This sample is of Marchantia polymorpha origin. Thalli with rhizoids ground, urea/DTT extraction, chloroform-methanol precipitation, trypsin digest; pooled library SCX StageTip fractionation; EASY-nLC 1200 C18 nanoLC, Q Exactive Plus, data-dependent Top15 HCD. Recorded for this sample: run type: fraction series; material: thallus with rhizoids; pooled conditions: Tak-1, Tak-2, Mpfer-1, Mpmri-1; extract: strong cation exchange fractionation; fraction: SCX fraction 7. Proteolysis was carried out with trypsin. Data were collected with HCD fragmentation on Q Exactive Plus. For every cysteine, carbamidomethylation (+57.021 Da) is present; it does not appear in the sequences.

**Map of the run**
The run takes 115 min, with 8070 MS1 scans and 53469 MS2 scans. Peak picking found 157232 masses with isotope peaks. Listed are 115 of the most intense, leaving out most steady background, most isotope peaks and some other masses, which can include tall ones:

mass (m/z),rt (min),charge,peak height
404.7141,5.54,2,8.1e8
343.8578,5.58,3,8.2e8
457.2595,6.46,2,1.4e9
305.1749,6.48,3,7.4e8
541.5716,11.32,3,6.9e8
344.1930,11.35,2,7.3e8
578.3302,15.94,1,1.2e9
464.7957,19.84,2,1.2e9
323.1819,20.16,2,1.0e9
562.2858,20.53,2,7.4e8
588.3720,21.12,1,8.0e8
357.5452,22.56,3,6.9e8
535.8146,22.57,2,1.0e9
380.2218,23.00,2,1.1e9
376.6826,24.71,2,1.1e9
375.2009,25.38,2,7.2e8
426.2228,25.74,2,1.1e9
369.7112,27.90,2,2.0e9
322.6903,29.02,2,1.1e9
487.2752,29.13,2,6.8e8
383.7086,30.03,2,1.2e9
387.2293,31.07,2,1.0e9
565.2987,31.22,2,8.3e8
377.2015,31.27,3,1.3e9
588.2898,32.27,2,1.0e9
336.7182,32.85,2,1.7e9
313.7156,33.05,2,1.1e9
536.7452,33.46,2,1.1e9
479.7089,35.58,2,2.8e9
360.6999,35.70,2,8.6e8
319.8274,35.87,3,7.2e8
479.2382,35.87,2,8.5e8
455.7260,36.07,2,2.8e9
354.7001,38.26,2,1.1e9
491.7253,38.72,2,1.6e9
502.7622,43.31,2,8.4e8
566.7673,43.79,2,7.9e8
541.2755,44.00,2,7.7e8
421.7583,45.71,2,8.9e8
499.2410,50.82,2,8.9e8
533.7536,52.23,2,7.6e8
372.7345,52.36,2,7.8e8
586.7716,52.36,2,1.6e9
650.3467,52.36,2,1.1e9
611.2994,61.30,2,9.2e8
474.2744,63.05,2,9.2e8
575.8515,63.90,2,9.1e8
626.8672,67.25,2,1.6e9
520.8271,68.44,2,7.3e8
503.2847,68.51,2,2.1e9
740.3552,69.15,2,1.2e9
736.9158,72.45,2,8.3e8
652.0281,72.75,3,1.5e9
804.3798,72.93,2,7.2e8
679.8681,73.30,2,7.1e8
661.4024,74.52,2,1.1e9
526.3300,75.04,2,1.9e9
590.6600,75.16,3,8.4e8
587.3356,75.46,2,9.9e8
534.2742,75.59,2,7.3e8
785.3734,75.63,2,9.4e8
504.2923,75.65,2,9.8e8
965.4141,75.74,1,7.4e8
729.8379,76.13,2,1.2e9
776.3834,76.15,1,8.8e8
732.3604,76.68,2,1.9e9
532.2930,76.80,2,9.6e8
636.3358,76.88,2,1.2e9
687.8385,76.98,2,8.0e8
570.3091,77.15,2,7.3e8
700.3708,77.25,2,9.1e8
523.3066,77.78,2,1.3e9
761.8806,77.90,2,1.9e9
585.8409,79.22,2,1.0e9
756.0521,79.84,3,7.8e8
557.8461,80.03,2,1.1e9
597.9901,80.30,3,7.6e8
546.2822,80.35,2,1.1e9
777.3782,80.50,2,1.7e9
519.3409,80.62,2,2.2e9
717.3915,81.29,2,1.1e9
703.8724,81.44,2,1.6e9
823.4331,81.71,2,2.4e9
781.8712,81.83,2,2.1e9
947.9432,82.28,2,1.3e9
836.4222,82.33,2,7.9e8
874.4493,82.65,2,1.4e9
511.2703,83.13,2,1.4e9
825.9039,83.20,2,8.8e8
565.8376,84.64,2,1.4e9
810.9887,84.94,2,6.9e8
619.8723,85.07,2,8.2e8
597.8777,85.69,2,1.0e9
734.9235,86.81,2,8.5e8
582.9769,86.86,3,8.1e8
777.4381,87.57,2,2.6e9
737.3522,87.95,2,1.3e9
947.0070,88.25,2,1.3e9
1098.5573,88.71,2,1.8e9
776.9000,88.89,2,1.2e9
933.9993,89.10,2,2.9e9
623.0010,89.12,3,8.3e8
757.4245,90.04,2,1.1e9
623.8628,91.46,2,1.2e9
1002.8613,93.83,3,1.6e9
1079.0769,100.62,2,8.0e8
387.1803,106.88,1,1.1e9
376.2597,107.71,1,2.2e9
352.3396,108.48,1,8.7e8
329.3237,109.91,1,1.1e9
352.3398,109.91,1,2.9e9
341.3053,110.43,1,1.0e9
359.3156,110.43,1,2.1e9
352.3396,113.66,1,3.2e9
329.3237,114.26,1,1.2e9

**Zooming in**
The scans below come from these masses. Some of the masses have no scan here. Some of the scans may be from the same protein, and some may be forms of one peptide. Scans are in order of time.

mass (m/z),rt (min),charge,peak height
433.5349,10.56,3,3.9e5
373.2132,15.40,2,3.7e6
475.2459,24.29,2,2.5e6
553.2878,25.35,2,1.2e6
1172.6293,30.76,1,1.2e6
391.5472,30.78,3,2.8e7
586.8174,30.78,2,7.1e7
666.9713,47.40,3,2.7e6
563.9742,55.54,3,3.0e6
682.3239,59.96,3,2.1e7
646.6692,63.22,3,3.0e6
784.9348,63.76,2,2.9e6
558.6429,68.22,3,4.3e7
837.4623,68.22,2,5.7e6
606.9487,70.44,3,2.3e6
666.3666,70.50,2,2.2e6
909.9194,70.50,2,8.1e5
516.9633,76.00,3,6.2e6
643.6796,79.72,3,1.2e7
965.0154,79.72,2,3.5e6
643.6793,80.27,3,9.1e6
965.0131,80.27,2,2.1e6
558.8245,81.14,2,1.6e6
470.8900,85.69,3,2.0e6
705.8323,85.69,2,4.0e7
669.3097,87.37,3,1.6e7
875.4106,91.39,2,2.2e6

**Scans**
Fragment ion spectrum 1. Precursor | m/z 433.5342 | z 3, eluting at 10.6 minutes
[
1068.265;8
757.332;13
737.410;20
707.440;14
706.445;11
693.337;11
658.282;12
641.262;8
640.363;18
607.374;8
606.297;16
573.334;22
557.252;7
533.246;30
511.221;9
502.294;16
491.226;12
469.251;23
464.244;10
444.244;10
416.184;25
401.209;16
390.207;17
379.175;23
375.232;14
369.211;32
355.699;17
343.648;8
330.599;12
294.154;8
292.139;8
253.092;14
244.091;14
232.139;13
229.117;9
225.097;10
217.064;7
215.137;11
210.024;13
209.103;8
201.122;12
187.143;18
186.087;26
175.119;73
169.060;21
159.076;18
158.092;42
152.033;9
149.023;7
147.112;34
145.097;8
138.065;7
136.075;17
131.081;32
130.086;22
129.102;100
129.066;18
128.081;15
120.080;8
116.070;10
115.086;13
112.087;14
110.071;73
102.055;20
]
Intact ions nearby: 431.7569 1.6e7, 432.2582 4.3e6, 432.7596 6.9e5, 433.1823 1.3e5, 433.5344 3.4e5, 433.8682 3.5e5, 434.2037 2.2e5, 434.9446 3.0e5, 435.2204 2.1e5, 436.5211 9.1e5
Peak annotations:
E immonium: 102.055
H immonium: 110.071
R-NH3 immonium: 112.087
a(2): 158.092
b(2)-NH3: 169.060
y(1): 175.119
b(2): 186.087
y(6)^2: 379.175
y(4)-CH4SO: 469.251
y(8)-H2O^2: 491.226
y(4): 533.246
y(9)^2: 557.252
y(6)-CH4SO: 693.337
y(6): 757.332
Call: GQNEISHPM[Oxidation]NR
Confidence: 30%

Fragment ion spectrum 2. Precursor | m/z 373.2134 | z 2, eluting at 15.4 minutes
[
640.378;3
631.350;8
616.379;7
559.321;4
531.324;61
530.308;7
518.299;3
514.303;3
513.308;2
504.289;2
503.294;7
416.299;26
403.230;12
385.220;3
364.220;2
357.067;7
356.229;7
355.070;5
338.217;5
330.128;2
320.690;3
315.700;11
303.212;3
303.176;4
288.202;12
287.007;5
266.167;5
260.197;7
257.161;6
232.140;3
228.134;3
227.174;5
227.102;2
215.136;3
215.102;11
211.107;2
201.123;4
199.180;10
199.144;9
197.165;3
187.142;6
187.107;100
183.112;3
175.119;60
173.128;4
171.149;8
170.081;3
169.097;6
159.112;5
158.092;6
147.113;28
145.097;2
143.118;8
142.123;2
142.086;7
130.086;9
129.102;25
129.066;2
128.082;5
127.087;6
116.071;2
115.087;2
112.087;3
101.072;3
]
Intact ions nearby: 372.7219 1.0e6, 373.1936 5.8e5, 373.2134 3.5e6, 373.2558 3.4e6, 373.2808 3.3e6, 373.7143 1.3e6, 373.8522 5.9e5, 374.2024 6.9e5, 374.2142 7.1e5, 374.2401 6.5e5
Peak annotations: no assignments
Call: unassigned

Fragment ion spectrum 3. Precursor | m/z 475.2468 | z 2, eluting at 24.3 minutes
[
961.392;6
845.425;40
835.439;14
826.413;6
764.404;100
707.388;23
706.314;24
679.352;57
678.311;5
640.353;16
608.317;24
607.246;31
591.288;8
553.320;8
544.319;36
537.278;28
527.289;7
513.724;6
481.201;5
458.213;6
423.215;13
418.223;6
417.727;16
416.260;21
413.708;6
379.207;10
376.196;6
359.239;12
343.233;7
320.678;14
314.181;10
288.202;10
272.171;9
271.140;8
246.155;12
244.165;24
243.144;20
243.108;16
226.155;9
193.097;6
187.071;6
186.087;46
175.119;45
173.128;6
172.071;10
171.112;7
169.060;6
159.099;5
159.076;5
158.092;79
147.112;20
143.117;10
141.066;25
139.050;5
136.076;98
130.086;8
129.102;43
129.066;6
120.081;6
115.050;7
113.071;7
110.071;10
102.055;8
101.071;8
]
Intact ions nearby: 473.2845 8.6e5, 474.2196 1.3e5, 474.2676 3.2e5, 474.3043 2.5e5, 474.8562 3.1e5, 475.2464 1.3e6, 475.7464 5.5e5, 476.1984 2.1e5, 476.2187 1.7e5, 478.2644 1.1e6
Peak annotations:
Q immonium: 101.071
int. AG: 129.066
Y immonium: 136.076
a(2): 158.092
b(2)-NH3: 169.060
y(1): 175.119
b(2): 186.087
b(3): 243.108
y(2): 288.202
y(3): 416.260
y(7)^2: 418.223
y(4)-NH3: 527.289
y(4): 544.319
y(5): 707.388
y(6): 764.404
y(7): 835.439
Call: NAGYQQLR
Confidence: 99%

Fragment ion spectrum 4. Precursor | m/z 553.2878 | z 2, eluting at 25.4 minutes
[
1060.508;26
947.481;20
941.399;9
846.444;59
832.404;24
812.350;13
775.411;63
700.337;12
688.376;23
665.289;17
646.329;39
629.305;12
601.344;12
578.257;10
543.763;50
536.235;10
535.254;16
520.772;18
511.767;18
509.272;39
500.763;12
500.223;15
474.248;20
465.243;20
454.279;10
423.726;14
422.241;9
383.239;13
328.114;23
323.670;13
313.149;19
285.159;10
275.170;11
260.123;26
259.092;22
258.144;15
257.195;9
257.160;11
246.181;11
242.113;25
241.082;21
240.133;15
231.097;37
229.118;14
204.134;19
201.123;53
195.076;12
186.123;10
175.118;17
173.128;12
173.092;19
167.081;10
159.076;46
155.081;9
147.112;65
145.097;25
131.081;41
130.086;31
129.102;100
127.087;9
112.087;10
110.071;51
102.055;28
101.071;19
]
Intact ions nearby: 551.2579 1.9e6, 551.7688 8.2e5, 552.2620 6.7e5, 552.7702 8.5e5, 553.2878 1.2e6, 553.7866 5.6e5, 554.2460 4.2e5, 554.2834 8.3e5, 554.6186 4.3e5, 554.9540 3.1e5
Peak annotations:
H immonium: 110.071
y(1)-H2O: 129.102
y(1)-NH3: 130.086
a(2): 131.081
y(1): 147.112
b(2): 159.076
b(3)-H2O: 242.113
y(2): 246.181
b(3): 260.123
b(4)-H2O: 313.149
y(3): 383.239
y(8)^2: 423.726
y(4): 454.279
y(9)-H2O^2: 465.243
y(9)^2: 474.248
y(10)-H2O^2: 500.763
y(5): 601.344
y(6): 688.376
y(7): 775.411
y(8): 846.444
Call: SATASSFAHVK
Confidence: 99%

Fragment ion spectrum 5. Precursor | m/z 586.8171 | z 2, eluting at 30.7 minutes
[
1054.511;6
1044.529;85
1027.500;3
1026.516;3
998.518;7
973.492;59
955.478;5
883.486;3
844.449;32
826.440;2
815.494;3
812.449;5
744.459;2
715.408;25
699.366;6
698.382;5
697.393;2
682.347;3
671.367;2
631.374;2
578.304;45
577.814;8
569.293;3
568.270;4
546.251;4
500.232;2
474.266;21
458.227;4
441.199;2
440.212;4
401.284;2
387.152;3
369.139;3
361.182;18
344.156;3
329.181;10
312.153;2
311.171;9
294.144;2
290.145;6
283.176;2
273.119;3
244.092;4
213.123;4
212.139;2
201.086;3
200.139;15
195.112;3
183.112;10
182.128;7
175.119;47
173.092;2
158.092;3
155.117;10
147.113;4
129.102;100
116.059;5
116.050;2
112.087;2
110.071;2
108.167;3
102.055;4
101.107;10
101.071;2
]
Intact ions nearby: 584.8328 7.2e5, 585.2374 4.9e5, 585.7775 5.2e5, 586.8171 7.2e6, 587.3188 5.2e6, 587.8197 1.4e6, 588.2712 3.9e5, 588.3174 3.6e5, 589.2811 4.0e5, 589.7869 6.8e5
Peak annotations:
Q immonium: 101.071
a(1): 101.107
E immonium: 102.055
R-NH3 immonium: 112.087
y(1)-NH3: 158.092
int. AE-CO: 173.092
y(1): 175.119
b(2)-H2O: 182.128
b(2)-NH3: 183.112
b(2): 200.139
int. AE: 201.086
y(2)-NH3: 273.119
y(2): 290.145
b(3)-H2O: 311.171
b(3)-NH3: 312.153
b(3): 329.181
y(3)-NH3: 344.156
y(3): 361.182
int. EEQ-H2O: 369.139
int. EEQ: 387.152
b(4)-H2O: 440.212
b(4)-NH3: 441.199
b(4): 458.227
y(4): 474.266
int. EEQL: 500.232
b(5)-H2O: 568.270
prec-H2O^2: 577.814
prec-NH3^2: 578.304
a(6): 671.367
y(6)-H2O: 697.393
y(6)-NH3: 698.382
b(6): 699.366
y(6): 715.408
b(7): 812.449
y(7)-H2O: 826.440
y(7): 844.449
b(8): 883.486
y(8)-H2O: 955.478
y(8): 973.492
b(9): 998.518
y(9)-H2O: 1026.516
y(9)-NH3: 1027.500
y(9): 1044.529
Call: KAEEQLLADR
Confidence: 99%

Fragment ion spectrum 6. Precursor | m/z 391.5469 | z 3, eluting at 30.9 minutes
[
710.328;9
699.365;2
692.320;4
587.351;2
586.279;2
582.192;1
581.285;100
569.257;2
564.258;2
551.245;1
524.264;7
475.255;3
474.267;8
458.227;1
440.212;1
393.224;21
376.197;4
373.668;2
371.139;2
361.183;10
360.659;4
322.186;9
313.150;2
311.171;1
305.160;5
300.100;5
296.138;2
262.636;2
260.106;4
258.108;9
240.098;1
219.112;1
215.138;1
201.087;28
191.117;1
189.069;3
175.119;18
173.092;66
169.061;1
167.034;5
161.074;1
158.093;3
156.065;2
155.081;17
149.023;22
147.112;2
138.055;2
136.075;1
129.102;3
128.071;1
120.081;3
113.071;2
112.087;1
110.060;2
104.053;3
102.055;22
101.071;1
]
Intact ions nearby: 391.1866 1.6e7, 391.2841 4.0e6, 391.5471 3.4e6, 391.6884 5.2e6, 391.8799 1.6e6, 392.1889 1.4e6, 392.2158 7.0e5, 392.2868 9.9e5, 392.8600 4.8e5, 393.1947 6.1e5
The same neutral mass as scan 5, at another charge and at about the same time. Recurring here: that scan's b(4), b(6), y(1), y(3) and y(4).
Peak annotations:
Q immonium: 101.071
E immonium: 102.055
R-NH3 immonium: 112.087
y(1)-NH3: 158.093
y(1): 175.119
b(3)-H2O: 311.171
y(3): 361.183
b(4)-H2O: 440.212
b(4): 458.227
y(4): 474.267
b(5)-NH3: 569.257
b(5): 586.279
y(5): 587.351
b(6): 699.365
Call: KAEEQLLADR
Confidence: 90%
Another precursor seems to contribute: AEGMAFR, charge 2, m/z 391.19; its peaks: b(2) 201.087, b(3) 258.108, y(2) 322.186, y(3) 393.224, y(4) 524.264, y(5) 581.285, y(6) 710.328

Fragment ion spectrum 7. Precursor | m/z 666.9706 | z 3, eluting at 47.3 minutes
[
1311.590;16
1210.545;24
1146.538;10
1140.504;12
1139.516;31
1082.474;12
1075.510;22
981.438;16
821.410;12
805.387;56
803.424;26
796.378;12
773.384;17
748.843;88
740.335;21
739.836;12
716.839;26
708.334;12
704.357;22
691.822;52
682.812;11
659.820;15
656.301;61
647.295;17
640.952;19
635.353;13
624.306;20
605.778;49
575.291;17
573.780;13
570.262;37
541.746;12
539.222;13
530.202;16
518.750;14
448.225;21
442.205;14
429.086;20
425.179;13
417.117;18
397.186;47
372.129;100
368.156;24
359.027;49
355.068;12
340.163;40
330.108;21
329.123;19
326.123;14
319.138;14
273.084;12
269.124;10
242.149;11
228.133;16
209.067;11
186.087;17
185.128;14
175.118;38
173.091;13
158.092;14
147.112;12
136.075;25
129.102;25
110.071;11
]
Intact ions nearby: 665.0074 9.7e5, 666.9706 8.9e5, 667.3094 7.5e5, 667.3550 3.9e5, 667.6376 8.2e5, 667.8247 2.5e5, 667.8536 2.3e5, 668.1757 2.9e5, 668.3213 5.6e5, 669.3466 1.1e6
Peak annotations: no assignments
Call: unassigned

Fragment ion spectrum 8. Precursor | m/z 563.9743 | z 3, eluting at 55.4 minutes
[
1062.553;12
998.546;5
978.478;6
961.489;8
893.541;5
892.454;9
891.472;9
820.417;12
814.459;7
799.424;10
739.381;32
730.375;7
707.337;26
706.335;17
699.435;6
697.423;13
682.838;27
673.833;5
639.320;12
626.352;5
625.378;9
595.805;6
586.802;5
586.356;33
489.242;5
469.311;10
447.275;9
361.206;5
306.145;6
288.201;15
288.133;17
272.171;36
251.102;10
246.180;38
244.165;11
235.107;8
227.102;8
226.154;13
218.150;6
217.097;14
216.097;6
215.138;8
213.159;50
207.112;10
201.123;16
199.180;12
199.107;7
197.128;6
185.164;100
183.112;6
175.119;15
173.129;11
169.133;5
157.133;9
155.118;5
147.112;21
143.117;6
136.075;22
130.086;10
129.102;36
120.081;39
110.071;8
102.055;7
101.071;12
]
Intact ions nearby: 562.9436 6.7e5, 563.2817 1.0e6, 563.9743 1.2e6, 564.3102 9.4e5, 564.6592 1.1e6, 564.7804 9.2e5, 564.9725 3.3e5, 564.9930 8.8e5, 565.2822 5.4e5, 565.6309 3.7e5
Peak annotations:
Q immonium: 101.071
y(1)-H2O: 129.102
y(1)-NH3: 130.086
y(1): 147.112
int. LS-CO: 173.129
int. LS-H2O: 183.112
a(2): 185.164
int. LS: 201.123
b(2): 213.159
int. SQ: 216.097
int. PK: 226.154
y(2): 246.180
y(3): 361.206
y(5): 586.356
y(10)-H2O^2: 586.802
y(10)^2: 595.805
y(11)^2: 639.320
y(12)-H2O^2: 673.833
y(12)^2: 682.838
y(6): 699.435
y(13)-H2O^2: 730.375
y(13)^2: 739.381
y(7): 814.459
y(8): 961.489
y(9)-CH4SO: 998.546
y(9): 1062.553
Call: VILSSQTM[Oxidation]DIPKDVK
Confidence: 99%

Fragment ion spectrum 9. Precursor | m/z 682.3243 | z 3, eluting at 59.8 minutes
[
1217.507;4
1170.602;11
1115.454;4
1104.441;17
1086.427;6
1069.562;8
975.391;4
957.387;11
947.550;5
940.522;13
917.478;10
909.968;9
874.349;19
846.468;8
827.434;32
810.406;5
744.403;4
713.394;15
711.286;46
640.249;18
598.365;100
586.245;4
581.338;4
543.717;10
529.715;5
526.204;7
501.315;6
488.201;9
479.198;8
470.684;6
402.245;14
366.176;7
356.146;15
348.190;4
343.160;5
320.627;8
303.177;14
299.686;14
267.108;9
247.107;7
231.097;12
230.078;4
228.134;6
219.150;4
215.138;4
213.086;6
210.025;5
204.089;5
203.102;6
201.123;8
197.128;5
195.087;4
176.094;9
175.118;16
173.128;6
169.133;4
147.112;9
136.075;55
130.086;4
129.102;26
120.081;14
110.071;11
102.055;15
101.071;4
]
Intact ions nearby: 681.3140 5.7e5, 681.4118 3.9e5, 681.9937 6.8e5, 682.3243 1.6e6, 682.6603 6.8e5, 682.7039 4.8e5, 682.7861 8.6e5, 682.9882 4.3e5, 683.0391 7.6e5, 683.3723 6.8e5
Peak annotations: no assignments
Call: no confident match

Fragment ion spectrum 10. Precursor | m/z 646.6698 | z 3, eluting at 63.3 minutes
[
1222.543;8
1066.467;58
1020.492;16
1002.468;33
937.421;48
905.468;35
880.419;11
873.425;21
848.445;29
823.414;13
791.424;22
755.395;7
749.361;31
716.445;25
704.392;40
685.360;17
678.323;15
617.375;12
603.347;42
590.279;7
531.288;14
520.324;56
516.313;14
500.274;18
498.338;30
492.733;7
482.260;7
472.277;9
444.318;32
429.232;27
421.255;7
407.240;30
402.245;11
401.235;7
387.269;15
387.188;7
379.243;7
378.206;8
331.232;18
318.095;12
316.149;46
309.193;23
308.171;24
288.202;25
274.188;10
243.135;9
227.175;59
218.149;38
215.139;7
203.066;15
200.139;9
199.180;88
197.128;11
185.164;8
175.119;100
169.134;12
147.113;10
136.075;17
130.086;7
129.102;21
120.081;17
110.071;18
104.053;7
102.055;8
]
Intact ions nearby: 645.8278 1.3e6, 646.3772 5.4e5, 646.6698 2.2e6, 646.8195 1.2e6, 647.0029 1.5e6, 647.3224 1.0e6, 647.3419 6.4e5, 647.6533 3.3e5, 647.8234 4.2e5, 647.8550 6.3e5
Peak annotations:
E immonium: 102.055
H immonium: 110.071
int. PV-CO: 169.134
y(1): 175.119
int. PV: 197.128
int. SD: 203.066
int. EI-CO: 215.139
int. EI: 243.135
y(2): 274.188
b(3): 308.171
b(6)^2: 309.193
int. SDD: 318.095
a(4): 379.243
y(3): 387.269
b(8)^2: 402.245
b(4): 407.240
int. AHVL: 421.255
int. SEIV: 429.232
y(4): 516.313
b(5): 520.324
y(5): 603.347
b(6): 617.375
y(6): 704.392
b(7): 716.445
y(7): 791.424
y(8): 848.445
y(9): 905.468
y(10): 1020.492
y(12): 1222.543
Call: VAHVLPVSDDGGSTSEIVR
Confidence: 99%
Another precursor seems to contribute: LLEGMAM[Oxidation]ENLR, charge 2, m/z 646.82; its peaks: b(2) 227.175, y(2) 288.202, y(4) 531.288, y(5) 678.323, y(6) 749.361, y(8) 937.421, y(9) 1066.467

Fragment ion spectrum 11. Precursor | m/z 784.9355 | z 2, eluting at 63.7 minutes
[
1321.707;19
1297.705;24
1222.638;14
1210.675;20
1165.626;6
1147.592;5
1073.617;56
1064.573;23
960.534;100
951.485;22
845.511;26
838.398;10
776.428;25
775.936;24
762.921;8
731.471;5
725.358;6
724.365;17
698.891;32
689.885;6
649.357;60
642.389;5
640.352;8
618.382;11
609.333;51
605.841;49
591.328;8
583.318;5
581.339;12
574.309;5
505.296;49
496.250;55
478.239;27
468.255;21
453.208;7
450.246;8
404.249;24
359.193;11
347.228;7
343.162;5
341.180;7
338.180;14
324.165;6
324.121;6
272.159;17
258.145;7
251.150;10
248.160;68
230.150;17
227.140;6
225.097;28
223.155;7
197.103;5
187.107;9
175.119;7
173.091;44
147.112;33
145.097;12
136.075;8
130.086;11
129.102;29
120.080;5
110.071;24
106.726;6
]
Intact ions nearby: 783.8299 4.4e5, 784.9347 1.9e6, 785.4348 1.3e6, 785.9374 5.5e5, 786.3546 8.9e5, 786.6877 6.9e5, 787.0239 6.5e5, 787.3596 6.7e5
Peak annotations:
H immonium: 110.071
y(1)-H2O: 129.102
y(1)-NH3: 130.086
a(2): 145.097
y(1): 147.112
b(2): 173.091
int. VS: 187.107
int. SH-CO: 197.103
int. HI-CO: 223.155
int. SH: 225.097
y(2)-H2O: 230.150
y(2): 248.160
int. HI: 251.150
int. AVS: 258.145
b(3): 272.159
int. VSH: 324.165
int. SHI: 338.180
b(4)-H2O: 341.180
int. IN[Deamidated]N: 343.162
y(3): 347.228
b(4): 359.193
y(4): 404.249
int. SHIN[Deamidated]: 453.208
a(5): 468.255
b(5)-H2O: 478.239
b(5): 496.250
y(5): 505.296
b(11)-H2O^2: 574.309
a(6): 581.339
b(11)^2: 583.318
b(6)-H2O: 591.328
y(11)^2: 605.841
b(6): 609.333
y(6): 618.382
y(12)-H2O^2: 640.352
y(12)^2: 649.357
y(13)-H2O^2: 689.885
y(13)^2: 698.891
b(7): 724.365
prec-H2O^2: 775.936
prec-NH3^2: 776.428
b(8): 838.398
y(8): 845.511
b(9): 951.485
y(9): 960.534
b(10): 1064.573
y(10): 1073.617
b(11): 1165.626
y(11): 1210.675
b(12): 1222.638
y(12): 1297.705
b(13): 1321.707
Call: TAVSHIN[Deamidated]NLITGVTK
Confidence: 98%

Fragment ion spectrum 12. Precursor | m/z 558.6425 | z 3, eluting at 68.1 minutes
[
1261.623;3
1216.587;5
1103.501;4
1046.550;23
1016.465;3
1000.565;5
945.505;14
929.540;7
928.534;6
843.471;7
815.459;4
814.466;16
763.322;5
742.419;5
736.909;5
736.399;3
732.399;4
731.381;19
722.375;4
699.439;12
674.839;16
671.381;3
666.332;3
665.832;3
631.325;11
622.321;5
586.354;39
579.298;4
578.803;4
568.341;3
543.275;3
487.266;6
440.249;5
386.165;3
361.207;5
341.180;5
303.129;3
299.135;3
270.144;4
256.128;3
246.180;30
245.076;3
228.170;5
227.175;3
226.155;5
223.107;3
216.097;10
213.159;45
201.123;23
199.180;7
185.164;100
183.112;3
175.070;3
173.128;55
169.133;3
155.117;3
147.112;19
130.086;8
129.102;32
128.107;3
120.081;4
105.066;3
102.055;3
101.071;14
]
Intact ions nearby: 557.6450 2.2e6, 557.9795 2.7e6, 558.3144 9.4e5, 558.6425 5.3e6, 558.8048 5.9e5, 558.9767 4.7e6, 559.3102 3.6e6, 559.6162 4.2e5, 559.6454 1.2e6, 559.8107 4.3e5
Compared with scan 8, the neutral mass is about 16.00 Da lighter. The peaks in common include that scan's b(2), y(1), y(2), y(3), y(5), y(6) and y(7). Moved by the same mass, divided by the ion's charge: that scan's y(8) to 945.505, y(9) to 1046.550, y(11)^2 to 631.325, y(12)^2 to 674.839, y(13)^2 to 731.381.
Peak annotations:
Q immonium: 101.071
y(1)-H2O: 129.102
y(1)-NH3: 130.086
y(1): 147.112
int. LS-CO: 173.128
int. SS: 175.070
int. LS-H2O: 183.112
a(2): 185.164
int. IL-CO: 199.180
int. LS: 201.123
b(2): 213.159
int. SQ: 216.097
int. PK: 226.155
int. IL: 227.175
y(2)-H2O: 228.170
y(2): 246.180
int. SSQ: 303.129
int. PKD: 341.180
y(3): 361.207
int. PKDV: 440.249
y(5)-H2O: 568.341
y(10)-H2O^2: 578.803
y(10)-NH3^2: 579.298
y(5): 586.354
y(11)-H2O^2: 622.321
y(11)^2: 631.325
y(12)-H2O^2: 665.832
y(12)-NH3^2: 666.332
y(12)^2: 674.839
y(6): 699.439
y(13)-H2O^2: 722.375
y(13)^2: 731.381
y(7): 814.466
y(8): 945.505
y(9): 1046.550
Call: VILSSQTMDIPKDVK
Confidence: 99%

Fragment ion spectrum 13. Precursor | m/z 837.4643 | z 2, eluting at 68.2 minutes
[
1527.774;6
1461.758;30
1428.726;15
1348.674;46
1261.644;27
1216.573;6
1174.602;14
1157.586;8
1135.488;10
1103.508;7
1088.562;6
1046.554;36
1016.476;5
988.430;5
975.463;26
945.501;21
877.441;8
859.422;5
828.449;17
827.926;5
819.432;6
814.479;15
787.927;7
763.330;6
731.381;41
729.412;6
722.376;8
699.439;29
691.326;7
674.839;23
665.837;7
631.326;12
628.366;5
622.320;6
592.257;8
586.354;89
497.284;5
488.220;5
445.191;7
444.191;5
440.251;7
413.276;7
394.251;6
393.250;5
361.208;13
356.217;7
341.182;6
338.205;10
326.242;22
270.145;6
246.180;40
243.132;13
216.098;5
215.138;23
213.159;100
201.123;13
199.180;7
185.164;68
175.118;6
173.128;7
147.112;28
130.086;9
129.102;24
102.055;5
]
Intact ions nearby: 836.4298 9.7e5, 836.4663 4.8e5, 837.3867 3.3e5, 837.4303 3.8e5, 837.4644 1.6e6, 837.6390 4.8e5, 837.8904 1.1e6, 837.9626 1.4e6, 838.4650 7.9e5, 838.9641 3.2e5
The same neutral mass as scan 12, at another charge and at about the same time. Shared peaks include that scan's y(3), y(5), y(6), y(8), y(9), y(11)^2, y(12)^2 and y(13)^2.
Peak annotations:
y(1)-H2O: 129.102
y(1)-NH3: 130.086
y(1): 147.112
int. LS-CO: 173.128
a(2): 185.164
int. LS: 201.123
b(2): 213.159
int. SQ: 216.098
y(2): 246.180
b(3): 326.242
int. PKD: 341.182
y(3): 361.208
b(4): 413.276
int. PKDV: 440.251
y(5): 586.354
y(11)-H2O^2: 622.320
b(6): 628.366
y(11)^2: 631.326
y(12)-H2O^2: 665.837
y(12)^2: 674.839
y(6): 699.439
y(13)-H2O^2: 722.376
b(7): 729.412
y(13)^2: 731.381
y(14)^2: 787.927
prec-H2O^2: 828.449
y(8): 945.501
y(9): 1046.554
b(10): 1088.562
y(10)-NH3: 1157.586
y(10): 1174.602
y(11): 1261.644
y(12): 1348.674
b(13): 1428.726
y(13): 1461.758
Call: VILSSQTMDIPKDVK
Confidence: 99%

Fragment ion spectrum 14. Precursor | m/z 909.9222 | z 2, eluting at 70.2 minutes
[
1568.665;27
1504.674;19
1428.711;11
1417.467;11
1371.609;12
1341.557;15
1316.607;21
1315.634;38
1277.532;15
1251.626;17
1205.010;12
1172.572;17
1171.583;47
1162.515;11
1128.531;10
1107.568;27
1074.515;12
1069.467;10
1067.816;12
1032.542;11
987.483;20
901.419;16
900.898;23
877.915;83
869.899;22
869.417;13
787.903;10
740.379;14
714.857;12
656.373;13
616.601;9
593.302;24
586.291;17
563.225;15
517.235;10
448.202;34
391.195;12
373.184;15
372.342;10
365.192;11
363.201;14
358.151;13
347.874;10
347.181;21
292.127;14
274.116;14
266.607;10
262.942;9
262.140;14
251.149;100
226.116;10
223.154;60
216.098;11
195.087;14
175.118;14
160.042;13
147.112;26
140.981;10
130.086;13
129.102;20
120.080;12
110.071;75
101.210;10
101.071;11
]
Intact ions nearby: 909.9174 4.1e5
Peak annotations:
Q immonium: 101.071
H immonium: 110.071
F immonium: 120.080
y(1)-H2O: 129.102
y(1)-NH3: 130.086
y(1): 147.112
a(2): 223.154
b(2): 251.149
y(2): 262.140
b(3)-H2O: 347.181
b(3): 365.192
y(4): 448.202
y(5): 563.225
b(5): 593.302
b(6): 740.379
prec-CH4SO^2: 877.915
prec-H2O^2: 900.898
b(9): 1128.531
y(11): 1341.557
b(11): 1371.609
y(13): 1568.665
Call: HLNLDFQM[Oxidation]IQDGEDK
Confidence: 99%

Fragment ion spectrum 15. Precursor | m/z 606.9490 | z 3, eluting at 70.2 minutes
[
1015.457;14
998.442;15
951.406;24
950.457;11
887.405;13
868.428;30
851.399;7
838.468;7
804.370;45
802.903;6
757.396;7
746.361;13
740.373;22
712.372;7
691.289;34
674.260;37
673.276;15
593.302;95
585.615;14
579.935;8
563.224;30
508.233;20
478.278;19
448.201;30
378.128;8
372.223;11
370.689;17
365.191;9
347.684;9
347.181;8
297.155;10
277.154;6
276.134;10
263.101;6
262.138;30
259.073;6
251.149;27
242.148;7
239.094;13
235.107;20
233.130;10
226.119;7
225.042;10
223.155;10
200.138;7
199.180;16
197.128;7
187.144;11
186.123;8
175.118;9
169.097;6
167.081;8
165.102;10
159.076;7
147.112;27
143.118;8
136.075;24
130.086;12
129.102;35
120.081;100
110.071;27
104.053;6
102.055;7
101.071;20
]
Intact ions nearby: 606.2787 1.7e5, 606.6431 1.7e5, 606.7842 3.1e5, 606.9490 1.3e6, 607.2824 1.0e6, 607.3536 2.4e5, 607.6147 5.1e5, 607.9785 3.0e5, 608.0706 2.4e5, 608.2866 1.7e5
Same neutral mass as scan 14, at another charge and at about the same time. The peaks in common include that scan's b(2), b(3), b(5), b(6), y(1), y(2), y(4) and y(5).
Peak annotations:
Q immonium: 101.071
E immonium: 102.055
M immonium: 104.053
H immonium: 110.071
F immonium: 120.081
y(1)-H2O: 129.102
y(1)-NH3: 130.086
y(1): 147.112
a(2): 223.155
int. DF-CO: 235.107
int. IQ: 242.148
b(2): 251.149
y(2): 262.138
int. DF: 263.101
int. FQ: 276.134
b(5)^2: 297.155
b(3)-H2O: 347.181
b(3): 365.191
b(6)^2: 370.689
y(4): 448.201
b(4): 478.278
b(8)^2: 508.233
y(5): 563.224
prec-CH4SO^3: 585.615
b(5): 593.302
y(6)-H2O: 673.276
y(6)-NH3: 674.260
y(6): 691.289
a(6): 712.372
b(6): 740.373
y(7): 804.370
b(7)-NH3: 851.399
b(7): 868.428
y(8)-CH4SO: 887.405
y(8): 951.406
b(8)-NH3: 998.442
b(8): 1015.457
Call: HLNLDFQM[Oxidation]IQDGEDK
Confidence: 99%

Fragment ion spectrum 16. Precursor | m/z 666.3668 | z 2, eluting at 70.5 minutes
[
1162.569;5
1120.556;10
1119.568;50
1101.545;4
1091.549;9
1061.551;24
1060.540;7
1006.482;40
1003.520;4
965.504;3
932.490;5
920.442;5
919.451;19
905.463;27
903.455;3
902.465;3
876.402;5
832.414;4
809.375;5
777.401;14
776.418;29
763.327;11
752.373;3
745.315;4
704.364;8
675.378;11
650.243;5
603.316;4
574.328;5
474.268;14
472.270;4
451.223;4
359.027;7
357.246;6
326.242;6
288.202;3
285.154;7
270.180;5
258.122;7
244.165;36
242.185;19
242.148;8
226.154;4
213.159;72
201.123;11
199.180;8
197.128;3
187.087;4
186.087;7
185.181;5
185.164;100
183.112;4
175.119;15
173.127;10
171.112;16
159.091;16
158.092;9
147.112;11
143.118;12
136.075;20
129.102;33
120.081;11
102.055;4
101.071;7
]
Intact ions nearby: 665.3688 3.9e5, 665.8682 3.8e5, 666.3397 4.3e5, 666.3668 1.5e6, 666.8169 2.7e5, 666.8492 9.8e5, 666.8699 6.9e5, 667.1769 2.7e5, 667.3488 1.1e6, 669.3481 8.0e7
Compared with scan 12, this peptide measures about 342.19 Da lighter. Recurring here: scan 12's b(2) and y(1). Moved by the same mass: scan 12's y(5) to 244.165 (y(2) here), y(6) to 357.246 (y(3) here), y(7) to 472.270 (y(4) here), y(8) to 603.316 (y(5) here), y(9) to 704.364 (y(6) here).
Peak annotations:
Q immonium: 101.071
y(1)-H2O: 129.102
y(1): 147.112
int. LS-CO: 173.127
int. LS-H2O: 183.112
a(2): 185.164
int. LS: 201.123
b(2): 213.159
y(2)-H2O: 226.154
y(2): 244.165
b(3): 326.242
y(3): 357.246
y(8)-H2O^2: 451.223
y(4): 472.270
y(5): 603.316
y(6): 704.364
y(7): 832.414
y(8): 919.451
y(9): 1006.482
y(10): 1119.568
Call: VILSSQTMDIPK
Confidence: 99%
Another precursor seems to contribute: GLAWETTSQALR, charge 2, m/z 666.85; its peaks: b(2) 171.112, y(1) 175.119, b(3) 242.148, y(2) 288.202, y(5) 574.328, y(6) 675.378, y(7) 776.418, y(8) 905.463, y(9) 1091.549

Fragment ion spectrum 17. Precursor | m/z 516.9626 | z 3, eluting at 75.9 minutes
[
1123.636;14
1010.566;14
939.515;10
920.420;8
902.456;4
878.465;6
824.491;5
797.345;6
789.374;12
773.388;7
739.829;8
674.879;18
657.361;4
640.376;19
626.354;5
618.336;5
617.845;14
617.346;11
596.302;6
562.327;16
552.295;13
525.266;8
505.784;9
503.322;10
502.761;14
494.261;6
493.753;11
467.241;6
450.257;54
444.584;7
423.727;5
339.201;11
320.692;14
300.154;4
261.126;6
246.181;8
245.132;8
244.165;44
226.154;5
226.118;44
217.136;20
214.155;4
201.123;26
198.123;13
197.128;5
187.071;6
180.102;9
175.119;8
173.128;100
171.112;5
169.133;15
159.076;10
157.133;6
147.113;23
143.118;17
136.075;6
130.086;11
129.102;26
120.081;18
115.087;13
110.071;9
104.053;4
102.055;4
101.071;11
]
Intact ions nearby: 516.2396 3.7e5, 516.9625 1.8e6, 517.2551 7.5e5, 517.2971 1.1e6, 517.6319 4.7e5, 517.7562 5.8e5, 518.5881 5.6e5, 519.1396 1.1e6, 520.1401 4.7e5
Peak annotations:
Q immonium: 101.071
H immonium: 110.071
y(1)-H2O: 129.102
y(1)-NH3: 130.086
y(1): 147.113
y(3)^2: 173.128
b(2): 201.123
y(2): 246.181
int. LAD: 300.154
y(6)^2: 320.692
int. PQL: 339.201
y(13)^3: 450.257
y(5): 503.322
y(10)^2: 505.784
int. PQLAD: 525.266
y(11)^2: 562.327
int. PQLADA: 596.302
y(12)-H2O^2: 617.346
y(12)-NH3^2: 617.845
y(12)^2: 626.354
y(6): 640.376
y(13)^2: 674.879
y(8): 824.491
y(9): 939.515
y(10): 1010.566
y(11): 1123.636
Call: TVPQLADAIHSAVVK
Confidence: 99%

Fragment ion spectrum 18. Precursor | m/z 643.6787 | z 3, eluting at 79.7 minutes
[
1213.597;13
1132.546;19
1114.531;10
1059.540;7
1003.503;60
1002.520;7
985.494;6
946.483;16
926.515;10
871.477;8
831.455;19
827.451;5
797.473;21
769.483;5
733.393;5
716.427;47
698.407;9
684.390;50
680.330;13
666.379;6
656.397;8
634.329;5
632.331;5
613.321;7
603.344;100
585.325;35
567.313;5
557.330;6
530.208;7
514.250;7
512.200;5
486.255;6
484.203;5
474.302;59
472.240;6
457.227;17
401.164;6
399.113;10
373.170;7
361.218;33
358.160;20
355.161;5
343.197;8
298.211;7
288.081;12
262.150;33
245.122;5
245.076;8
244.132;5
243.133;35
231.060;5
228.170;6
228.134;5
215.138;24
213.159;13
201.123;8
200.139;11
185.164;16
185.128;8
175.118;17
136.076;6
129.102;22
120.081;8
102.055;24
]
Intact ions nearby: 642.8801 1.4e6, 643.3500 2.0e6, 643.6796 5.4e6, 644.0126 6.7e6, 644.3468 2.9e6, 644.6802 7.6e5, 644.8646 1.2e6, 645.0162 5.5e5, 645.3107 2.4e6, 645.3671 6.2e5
Peak annotations:
E immonium: 102.055
y(1): 175.118
int. LV-CO: 185.164
int. LV: 213.159
int. EL-CO: 215.138
b(2): 228.170
int. N[Deamidated]D: 231.060
int. EL: 243.133
int. DE: 245.076
y(2)-NH3: 245.122
y(2): 262.150
int. GN[Deamidated]D: 288.081
b(3): 343.197
int. KDE-H2O: 355.161
int. DEL: 358.160
y(3): 361.218
int. KDE: 373.170
int. GN[Deamidated]DI: 401.164
int. DELV: 457.227
b(4): 472.240
y(4): 474.302
int. KDEL: 486.255
a(5): 557.330
b(5)-H2O: 567.313
b(5): 585.325
y(5): 603.344
a(6): 656.397
b(6)-H2O: 666.379
b(6): 684.390
y(6): 716.427
a(7): 769.483
b(7): 797.473
y(7): 831.455
b(8): 926.515
y(8): 946.483
y(9)-H2O: 985.494
y(9): 1003.503
y(10)-H2O: 1114.531
y(10): 1132.546
b(11): 1213.597
Call: VKDELVLEGN[Deamidated]DIELVSR
Confidence: 99%

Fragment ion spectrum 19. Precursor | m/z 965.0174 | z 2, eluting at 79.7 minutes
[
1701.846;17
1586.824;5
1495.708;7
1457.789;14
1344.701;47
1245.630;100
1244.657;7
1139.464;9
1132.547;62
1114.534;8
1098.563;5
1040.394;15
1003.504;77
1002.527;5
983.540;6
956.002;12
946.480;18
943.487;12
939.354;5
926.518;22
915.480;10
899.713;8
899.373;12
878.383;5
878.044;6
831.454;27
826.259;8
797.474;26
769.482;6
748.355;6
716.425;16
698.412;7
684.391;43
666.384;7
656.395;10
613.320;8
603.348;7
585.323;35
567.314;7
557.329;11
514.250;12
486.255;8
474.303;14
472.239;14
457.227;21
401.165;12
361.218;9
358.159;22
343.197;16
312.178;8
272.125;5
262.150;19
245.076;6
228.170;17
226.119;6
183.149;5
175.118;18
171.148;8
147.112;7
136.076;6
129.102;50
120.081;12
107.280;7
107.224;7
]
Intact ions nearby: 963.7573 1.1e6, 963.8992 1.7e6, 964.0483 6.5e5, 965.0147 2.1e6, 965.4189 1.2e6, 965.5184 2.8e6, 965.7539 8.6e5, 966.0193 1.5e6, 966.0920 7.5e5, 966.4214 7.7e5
Same neutral mass as scan 18, in a different charge state and at about the same time. The peaks in common include scan 18's y(3), y(4), y(5), y(6), y(7), y(8), y(9) and y(10).
Peak annotations:
y(1): 175.118
b(2): 228.170
int. DE: 245.076
y(2): 262.150
b(3): 343.197
int. DEL: 358.159
y(3): 361.218
int. GN[Deamidated]DI: 401.165
int. DELV: 457.227
b(4): 472.239
y(4): 474.303
int. KDEL: 486.255
a(5): 557.329
b(5)-H2O: 567.314
b(5): 585.323
y(5): 603.348
a(6): 656.395
b(6)-H2O: 666.384
b(6): 684.391
y(6)-H2O: 698.412
y(6): 716.425
a(7): 769.482
b(7): 797.474
y(7): 831.454
y(16)^2: 915.480
b(8): 926.518
y(8): 946.480
prec-H2O^2: 956.002
b(9): 983.540
y(9): 1003.504
b(10): 1098.563
y(10)-H2O: 1114.534
y(10): 1132.547
y(11): 1245.630
y(12): 1344.701
y(13): 1457.789
y(14): 1586.824
y(15): 1701.846
Call: VKDELVLEGN[Deamidated]DIELVSR
Confidence: 90%

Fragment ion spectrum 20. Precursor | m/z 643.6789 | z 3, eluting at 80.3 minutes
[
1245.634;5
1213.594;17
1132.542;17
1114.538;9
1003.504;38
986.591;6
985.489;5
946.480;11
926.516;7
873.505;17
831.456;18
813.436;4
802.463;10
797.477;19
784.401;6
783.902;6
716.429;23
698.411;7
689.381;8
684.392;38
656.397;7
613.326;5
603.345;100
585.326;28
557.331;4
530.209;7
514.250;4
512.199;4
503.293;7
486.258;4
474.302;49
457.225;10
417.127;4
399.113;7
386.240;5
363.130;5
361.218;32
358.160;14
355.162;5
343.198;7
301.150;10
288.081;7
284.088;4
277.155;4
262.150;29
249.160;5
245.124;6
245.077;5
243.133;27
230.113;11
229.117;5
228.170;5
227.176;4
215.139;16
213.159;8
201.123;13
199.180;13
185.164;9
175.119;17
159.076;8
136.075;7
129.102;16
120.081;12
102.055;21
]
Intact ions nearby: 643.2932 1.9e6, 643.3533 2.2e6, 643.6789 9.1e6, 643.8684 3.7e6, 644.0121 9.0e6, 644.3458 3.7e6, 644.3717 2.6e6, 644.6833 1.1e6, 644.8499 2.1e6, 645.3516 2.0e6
The same precursor as scan 18. Recurring here: scan 18's y(3), y(4), y(5), y(6), y(7), y(8), y(9) and y(10).
Peak annotations:
E immonium: 102.055
y(1): 175.119
int. LV-CO: 185.164
int. DI-CO: 201.123
int. LV: 213.159
int. EL-CO: 215.139
b(2): 228.170
int. DI: 229.117
int. EL: 243.133
int. DE: 245.077
y(2)-NH3: 245.124
y(2): 262.150
int. GN[Deamidated]D: 288.081
b(3): 343.198
int. DEL: 358.160
y(3): 361.218
int. EGN[Deamidated]D: 417.127
int. DELV: 457.225
y(4): 474.302
int. KDEL: 486.258
a(5): 557.331
b(5): 585.326
y(5): 603.345
a(6): 656.397
b(6): 684.392
y(6)-H2O: 698.411
y(6): 716.429
b(7): 797.477
y(7): 831.456
b(8): 926.516
y(8): 946.480
y(9)-H2O: 985.489
y(9): 1003.504
y(10)-H2O: 1114.538
y(10): 1132.542
b(11): 1213.594
y(11): 1245.634
Call: VKDELVLEGN[Deamidated]DIELVSR
Confidence: 99%

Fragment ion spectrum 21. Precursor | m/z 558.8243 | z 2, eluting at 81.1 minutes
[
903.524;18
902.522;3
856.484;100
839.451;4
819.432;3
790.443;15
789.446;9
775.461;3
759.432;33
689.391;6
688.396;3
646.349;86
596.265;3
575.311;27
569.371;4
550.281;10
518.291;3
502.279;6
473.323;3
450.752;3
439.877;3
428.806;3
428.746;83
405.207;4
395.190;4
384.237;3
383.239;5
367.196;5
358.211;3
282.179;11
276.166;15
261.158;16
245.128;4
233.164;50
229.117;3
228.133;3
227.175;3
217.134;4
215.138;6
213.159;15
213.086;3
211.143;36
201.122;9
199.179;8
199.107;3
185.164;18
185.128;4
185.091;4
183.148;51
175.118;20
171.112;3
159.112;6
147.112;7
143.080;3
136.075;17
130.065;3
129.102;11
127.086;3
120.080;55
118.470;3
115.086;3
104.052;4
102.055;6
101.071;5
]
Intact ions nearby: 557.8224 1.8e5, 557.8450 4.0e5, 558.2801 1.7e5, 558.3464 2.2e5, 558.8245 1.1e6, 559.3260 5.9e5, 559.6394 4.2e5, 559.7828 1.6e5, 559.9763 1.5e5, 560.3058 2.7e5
Peak annotations:
E immonium: 102.055
F immonium: 120.080
int. GL: 171.112
y(1): 175.118
int. PL-CO: 183.148
int. LA: 185.128
int. PL: 211.143
int. FP-CO: 217.134
a(2): 233.164
int. FP: 245.128
b(2): 261.158
y(2): 276.166
int. PLA: 282.179
b(3): 358.211
y(3): 405.207
y(8)^2: 428.746
y(9)^2: 502.279
y(4): 518.291
y(5): 575.311
y(6): 646.349
y(7): 759.432
y(8)-NH3: 839.451
y(8): 856.484
Call: IFPLAGLETR
Confidence: 99%

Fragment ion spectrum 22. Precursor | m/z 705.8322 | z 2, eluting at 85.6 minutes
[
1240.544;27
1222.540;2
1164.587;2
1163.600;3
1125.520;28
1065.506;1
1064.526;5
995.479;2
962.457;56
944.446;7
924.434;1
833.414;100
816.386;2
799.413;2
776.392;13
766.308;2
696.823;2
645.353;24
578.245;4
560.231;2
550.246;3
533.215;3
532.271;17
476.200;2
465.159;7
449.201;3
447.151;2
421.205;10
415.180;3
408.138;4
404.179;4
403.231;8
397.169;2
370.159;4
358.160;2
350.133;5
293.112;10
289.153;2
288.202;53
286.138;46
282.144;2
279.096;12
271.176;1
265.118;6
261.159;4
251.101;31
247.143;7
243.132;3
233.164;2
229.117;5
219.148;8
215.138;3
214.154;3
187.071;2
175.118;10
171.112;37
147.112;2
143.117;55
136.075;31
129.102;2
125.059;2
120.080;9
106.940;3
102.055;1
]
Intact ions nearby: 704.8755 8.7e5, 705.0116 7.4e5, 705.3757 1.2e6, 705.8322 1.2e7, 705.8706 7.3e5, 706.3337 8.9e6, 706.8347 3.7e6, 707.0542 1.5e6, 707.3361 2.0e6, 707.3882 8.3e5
Peak annotations:
E immonium: 102.055
Y immonium: 136.075
a(2): 143.117
b(2): 171.112
y(1): 175.118
int. EG: 187.071
int. IE-CO: 215.138
int. LD: 229.117
int. IE: 243.132
int. DY-CO: 251.101
int. YE-CO: 265.118
y(2)-NH3: 271.176
int. DY: 279.096
b(3): 286.138
y(2): 288.202
int. YE: 293.112
int. YEG: 350.133
int. IED: 358.160
y(3): 403.231
int. DYE: 408.138
a(4): 421.205
b(4): 449.201
int. DYEG: 465.159
y(4): 532.271
a(5): 550.246
b(5)-H2O: 560.231
b(5): 578.245
y(5): 645.353
prec-H2O^2: 696.823
b(7): 766.308
y(6): 776.392
y(7)-NH3: 816.386
y(7): 833.414
y(8)-H2O: 944.446
y(8): 962.457
y(9): 1125.520
y(10)-H2O: 1222.540
y(10): 1240.544
Call: GLDYEGMIEDLR
Confidence: 99%

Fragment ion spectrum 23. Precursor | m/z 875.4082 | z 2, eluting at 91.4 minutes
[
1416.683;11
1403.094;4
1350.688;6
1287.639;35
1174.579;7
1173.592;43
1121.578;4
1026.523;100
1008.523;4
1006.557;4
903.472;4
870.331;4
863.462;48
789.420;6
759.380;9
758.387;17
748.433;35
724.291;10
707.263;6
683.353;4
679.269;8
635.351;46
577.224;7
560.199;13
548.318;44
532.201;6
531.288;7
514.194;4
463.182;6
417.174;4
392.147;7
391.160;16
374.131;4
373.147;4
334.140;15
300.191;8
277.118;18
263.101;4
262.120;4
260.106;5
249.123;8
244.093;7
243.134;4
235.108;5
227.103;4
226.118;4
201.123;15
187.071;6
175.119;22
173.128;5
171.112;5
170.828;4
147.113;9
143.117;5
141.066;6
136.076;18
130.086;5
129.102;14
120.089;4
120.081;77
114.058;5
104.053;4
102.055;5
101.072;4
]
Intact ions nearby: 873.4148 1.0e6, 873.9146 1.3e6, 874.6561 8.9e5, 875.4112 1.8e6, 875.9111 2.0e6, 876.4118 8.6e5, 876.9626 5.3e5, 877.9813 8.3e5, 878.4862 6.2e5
Peak annotations:
E immonium: 102.055
F immonium: 120.081
Y immonium: 136.076
int. LS-CO: 173.128
y(1): 175.119
b(2): 187.071
int. LS: 201.123
int. DF-CO: 235.108
int. EN: 244.093
int. FE-CO: 249.123
int. NF: 262.120
int. DF: 263.101
int. FE: 277.118
b(3): 334.140
int. FEN-H2O: 373.147
int. FEN: 391.160
int. DFE: 392.147
b(4): 463.182
y(4)-NH3: 531.288
y(4): 548.318
b(5)-NH3: 560.199
b(5): 577.224
y(5): 635.351
b(6)-NH3: 707.263
b(6): 724.291
y(6): 748.433
y(7): 863.462
b(7)-NH3: 870.331
y(8)-H2O: 1008.523
y(8): 1026.523
y(9): 1173.592
y(10): 1287.639
y(11): 1416.683
Call: ADFENFYDLSPYLR
Confidence: 99%

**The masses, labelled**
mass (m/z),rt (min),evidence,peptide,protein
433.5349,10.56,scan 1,GQNEISHPM[Oxidation]NR (only a guess),"Gluconeogenesis factor (A0A176VXE4), if the peptide is right"
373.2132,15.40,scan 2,unknown,-
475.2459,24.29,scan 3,NAGYQQLR,DELLA protein (A0A176WMQ0)
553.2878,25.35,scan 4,SATASSFAHVK,Aspartate aminotransferase (A0A176WMD2)
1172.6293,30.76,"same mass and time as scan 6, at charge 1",KAEEQLLADR,Aspartate aminotransferase (A0A176WMD2)
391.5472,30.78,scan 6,KAEEQLLADR,Aspartate aminotransferase (A0A176WMD2)
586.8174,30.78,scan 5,KAEEQLLADR,Aspartate aminotransferase (A0A176WMD2)
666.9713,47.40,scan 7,unknown,-
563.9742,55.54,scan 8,VILSSQTM[Oxidation]DIPKDVK,Large ribosomal subunit protein uL6 alpha-beta domain-containing protein (A0A176WLA8)
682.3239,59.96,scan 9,unknown,-
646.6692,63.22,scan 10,VAHVLPVSDDGGSTSEIVR,Gluconeogenesis factor (A0A176VXE4)
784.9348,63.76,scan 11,TAVSHIN[Deamidated]NLITGVTK,Large ribosomal subunit protein uL6 alpha-beta domain-containing protein (A0A176WLA8)
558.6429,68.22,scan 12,VILSSQTMDIPKDVK,Large ribosomal subunit protein uL6 alpha-beta domain-containing protein (A0A176WLA8)
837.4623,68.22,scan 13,VILSSQTMDIPKDVK,Large ribosomal subunit protein uL6 alpha-beta domain-containing protein (A0A176WLA8)
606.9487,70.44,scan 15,HLNLDFQM[Oxidation]IQDGEDK,Large ribosomal subunit protein uL6 alpha-beta domain-containing protein (A0A176WLA8)
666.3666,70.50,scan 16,VILSSQTMDIPK,Large ribosomal subunit protein uL6 alpha-beta domain-containing protein (A0A176WLA8)
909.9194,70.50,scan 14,HLNLDFQM[Oxidation]IQDGEDK,Large ribosomal subunit protein uL6 alpha-beta domain-containing protein (A0A176WLA8)
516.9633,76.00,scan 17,TVPQLADAIHSAVVK,Aspartate aminotransferase (A0A176WMD2)
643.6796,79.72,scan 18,VKDELVLEGN[Deamidated]DIELVSR,Large ribosomal subunit protein uL6 alpha-beta domain-containing protein (A0A176WLA8)
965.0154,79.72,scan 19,VKDELVLEGN[Deamidated]DIELVSR,Large ribosomal subunit protein uL6 alpha-beta domain-containing protein (A0A176WLA8)
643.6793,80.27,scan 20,VKDELVLEGN[Deamidated]DIELVSR,Large ribosomal subunit protein uL6 alpha-beta domain-containing protein (A0A176WLA8)
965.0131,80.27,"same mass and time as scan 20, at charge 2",VKDELVLEGN[Deamidated]DIELVSR,Large ribosomal subunit protein uL6 alpha-beta domain-containing protein (A0A176WLA8)
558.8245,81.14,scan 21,IFPLAGLETR,Aspartate aminotransferase (A0A176WMD2)
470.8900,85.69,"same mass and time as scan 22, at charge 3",GLDYEGMIEDLR,Aspartate aminotransferase (A0A176WMD2)
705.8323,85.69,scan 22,GLDYEGMIEDLR,Aspartate aminotransferase (A0A176WMD2)
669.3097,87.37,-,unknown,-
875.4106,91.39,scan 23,ADFENFYDLSPYLR,DELLA protein (A0A176WMQ0)

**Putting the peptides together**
- Scans 3 and 23: 2 peptides of DELLA protein (AXG93_4875s1370, A0A176WMQ0). These scans cover residues 569-582 and 799-806 of its 852 residues.
- Scans 4, 5, 6, 17, 21 and 22: 5 peptides of Aspartate aminotransferase (AXG93_1593s1780, A0A176WMD2). These scans cover residues 110-120, 165-174, 252-261, 272-283 and 502-516 of its 519 residues.
- Scans 8, 11, 12, 13, 14, 15, 16, 18, 19 and 20: 5 peptides of Large ribosomal subunit protein uL6 alpha-beta domain-containing protein (AXG93_1913s1940, A0A176WLA8). These scans cover residues 3-17, 40-54, 73-87 and 141-157 of its 192 residues.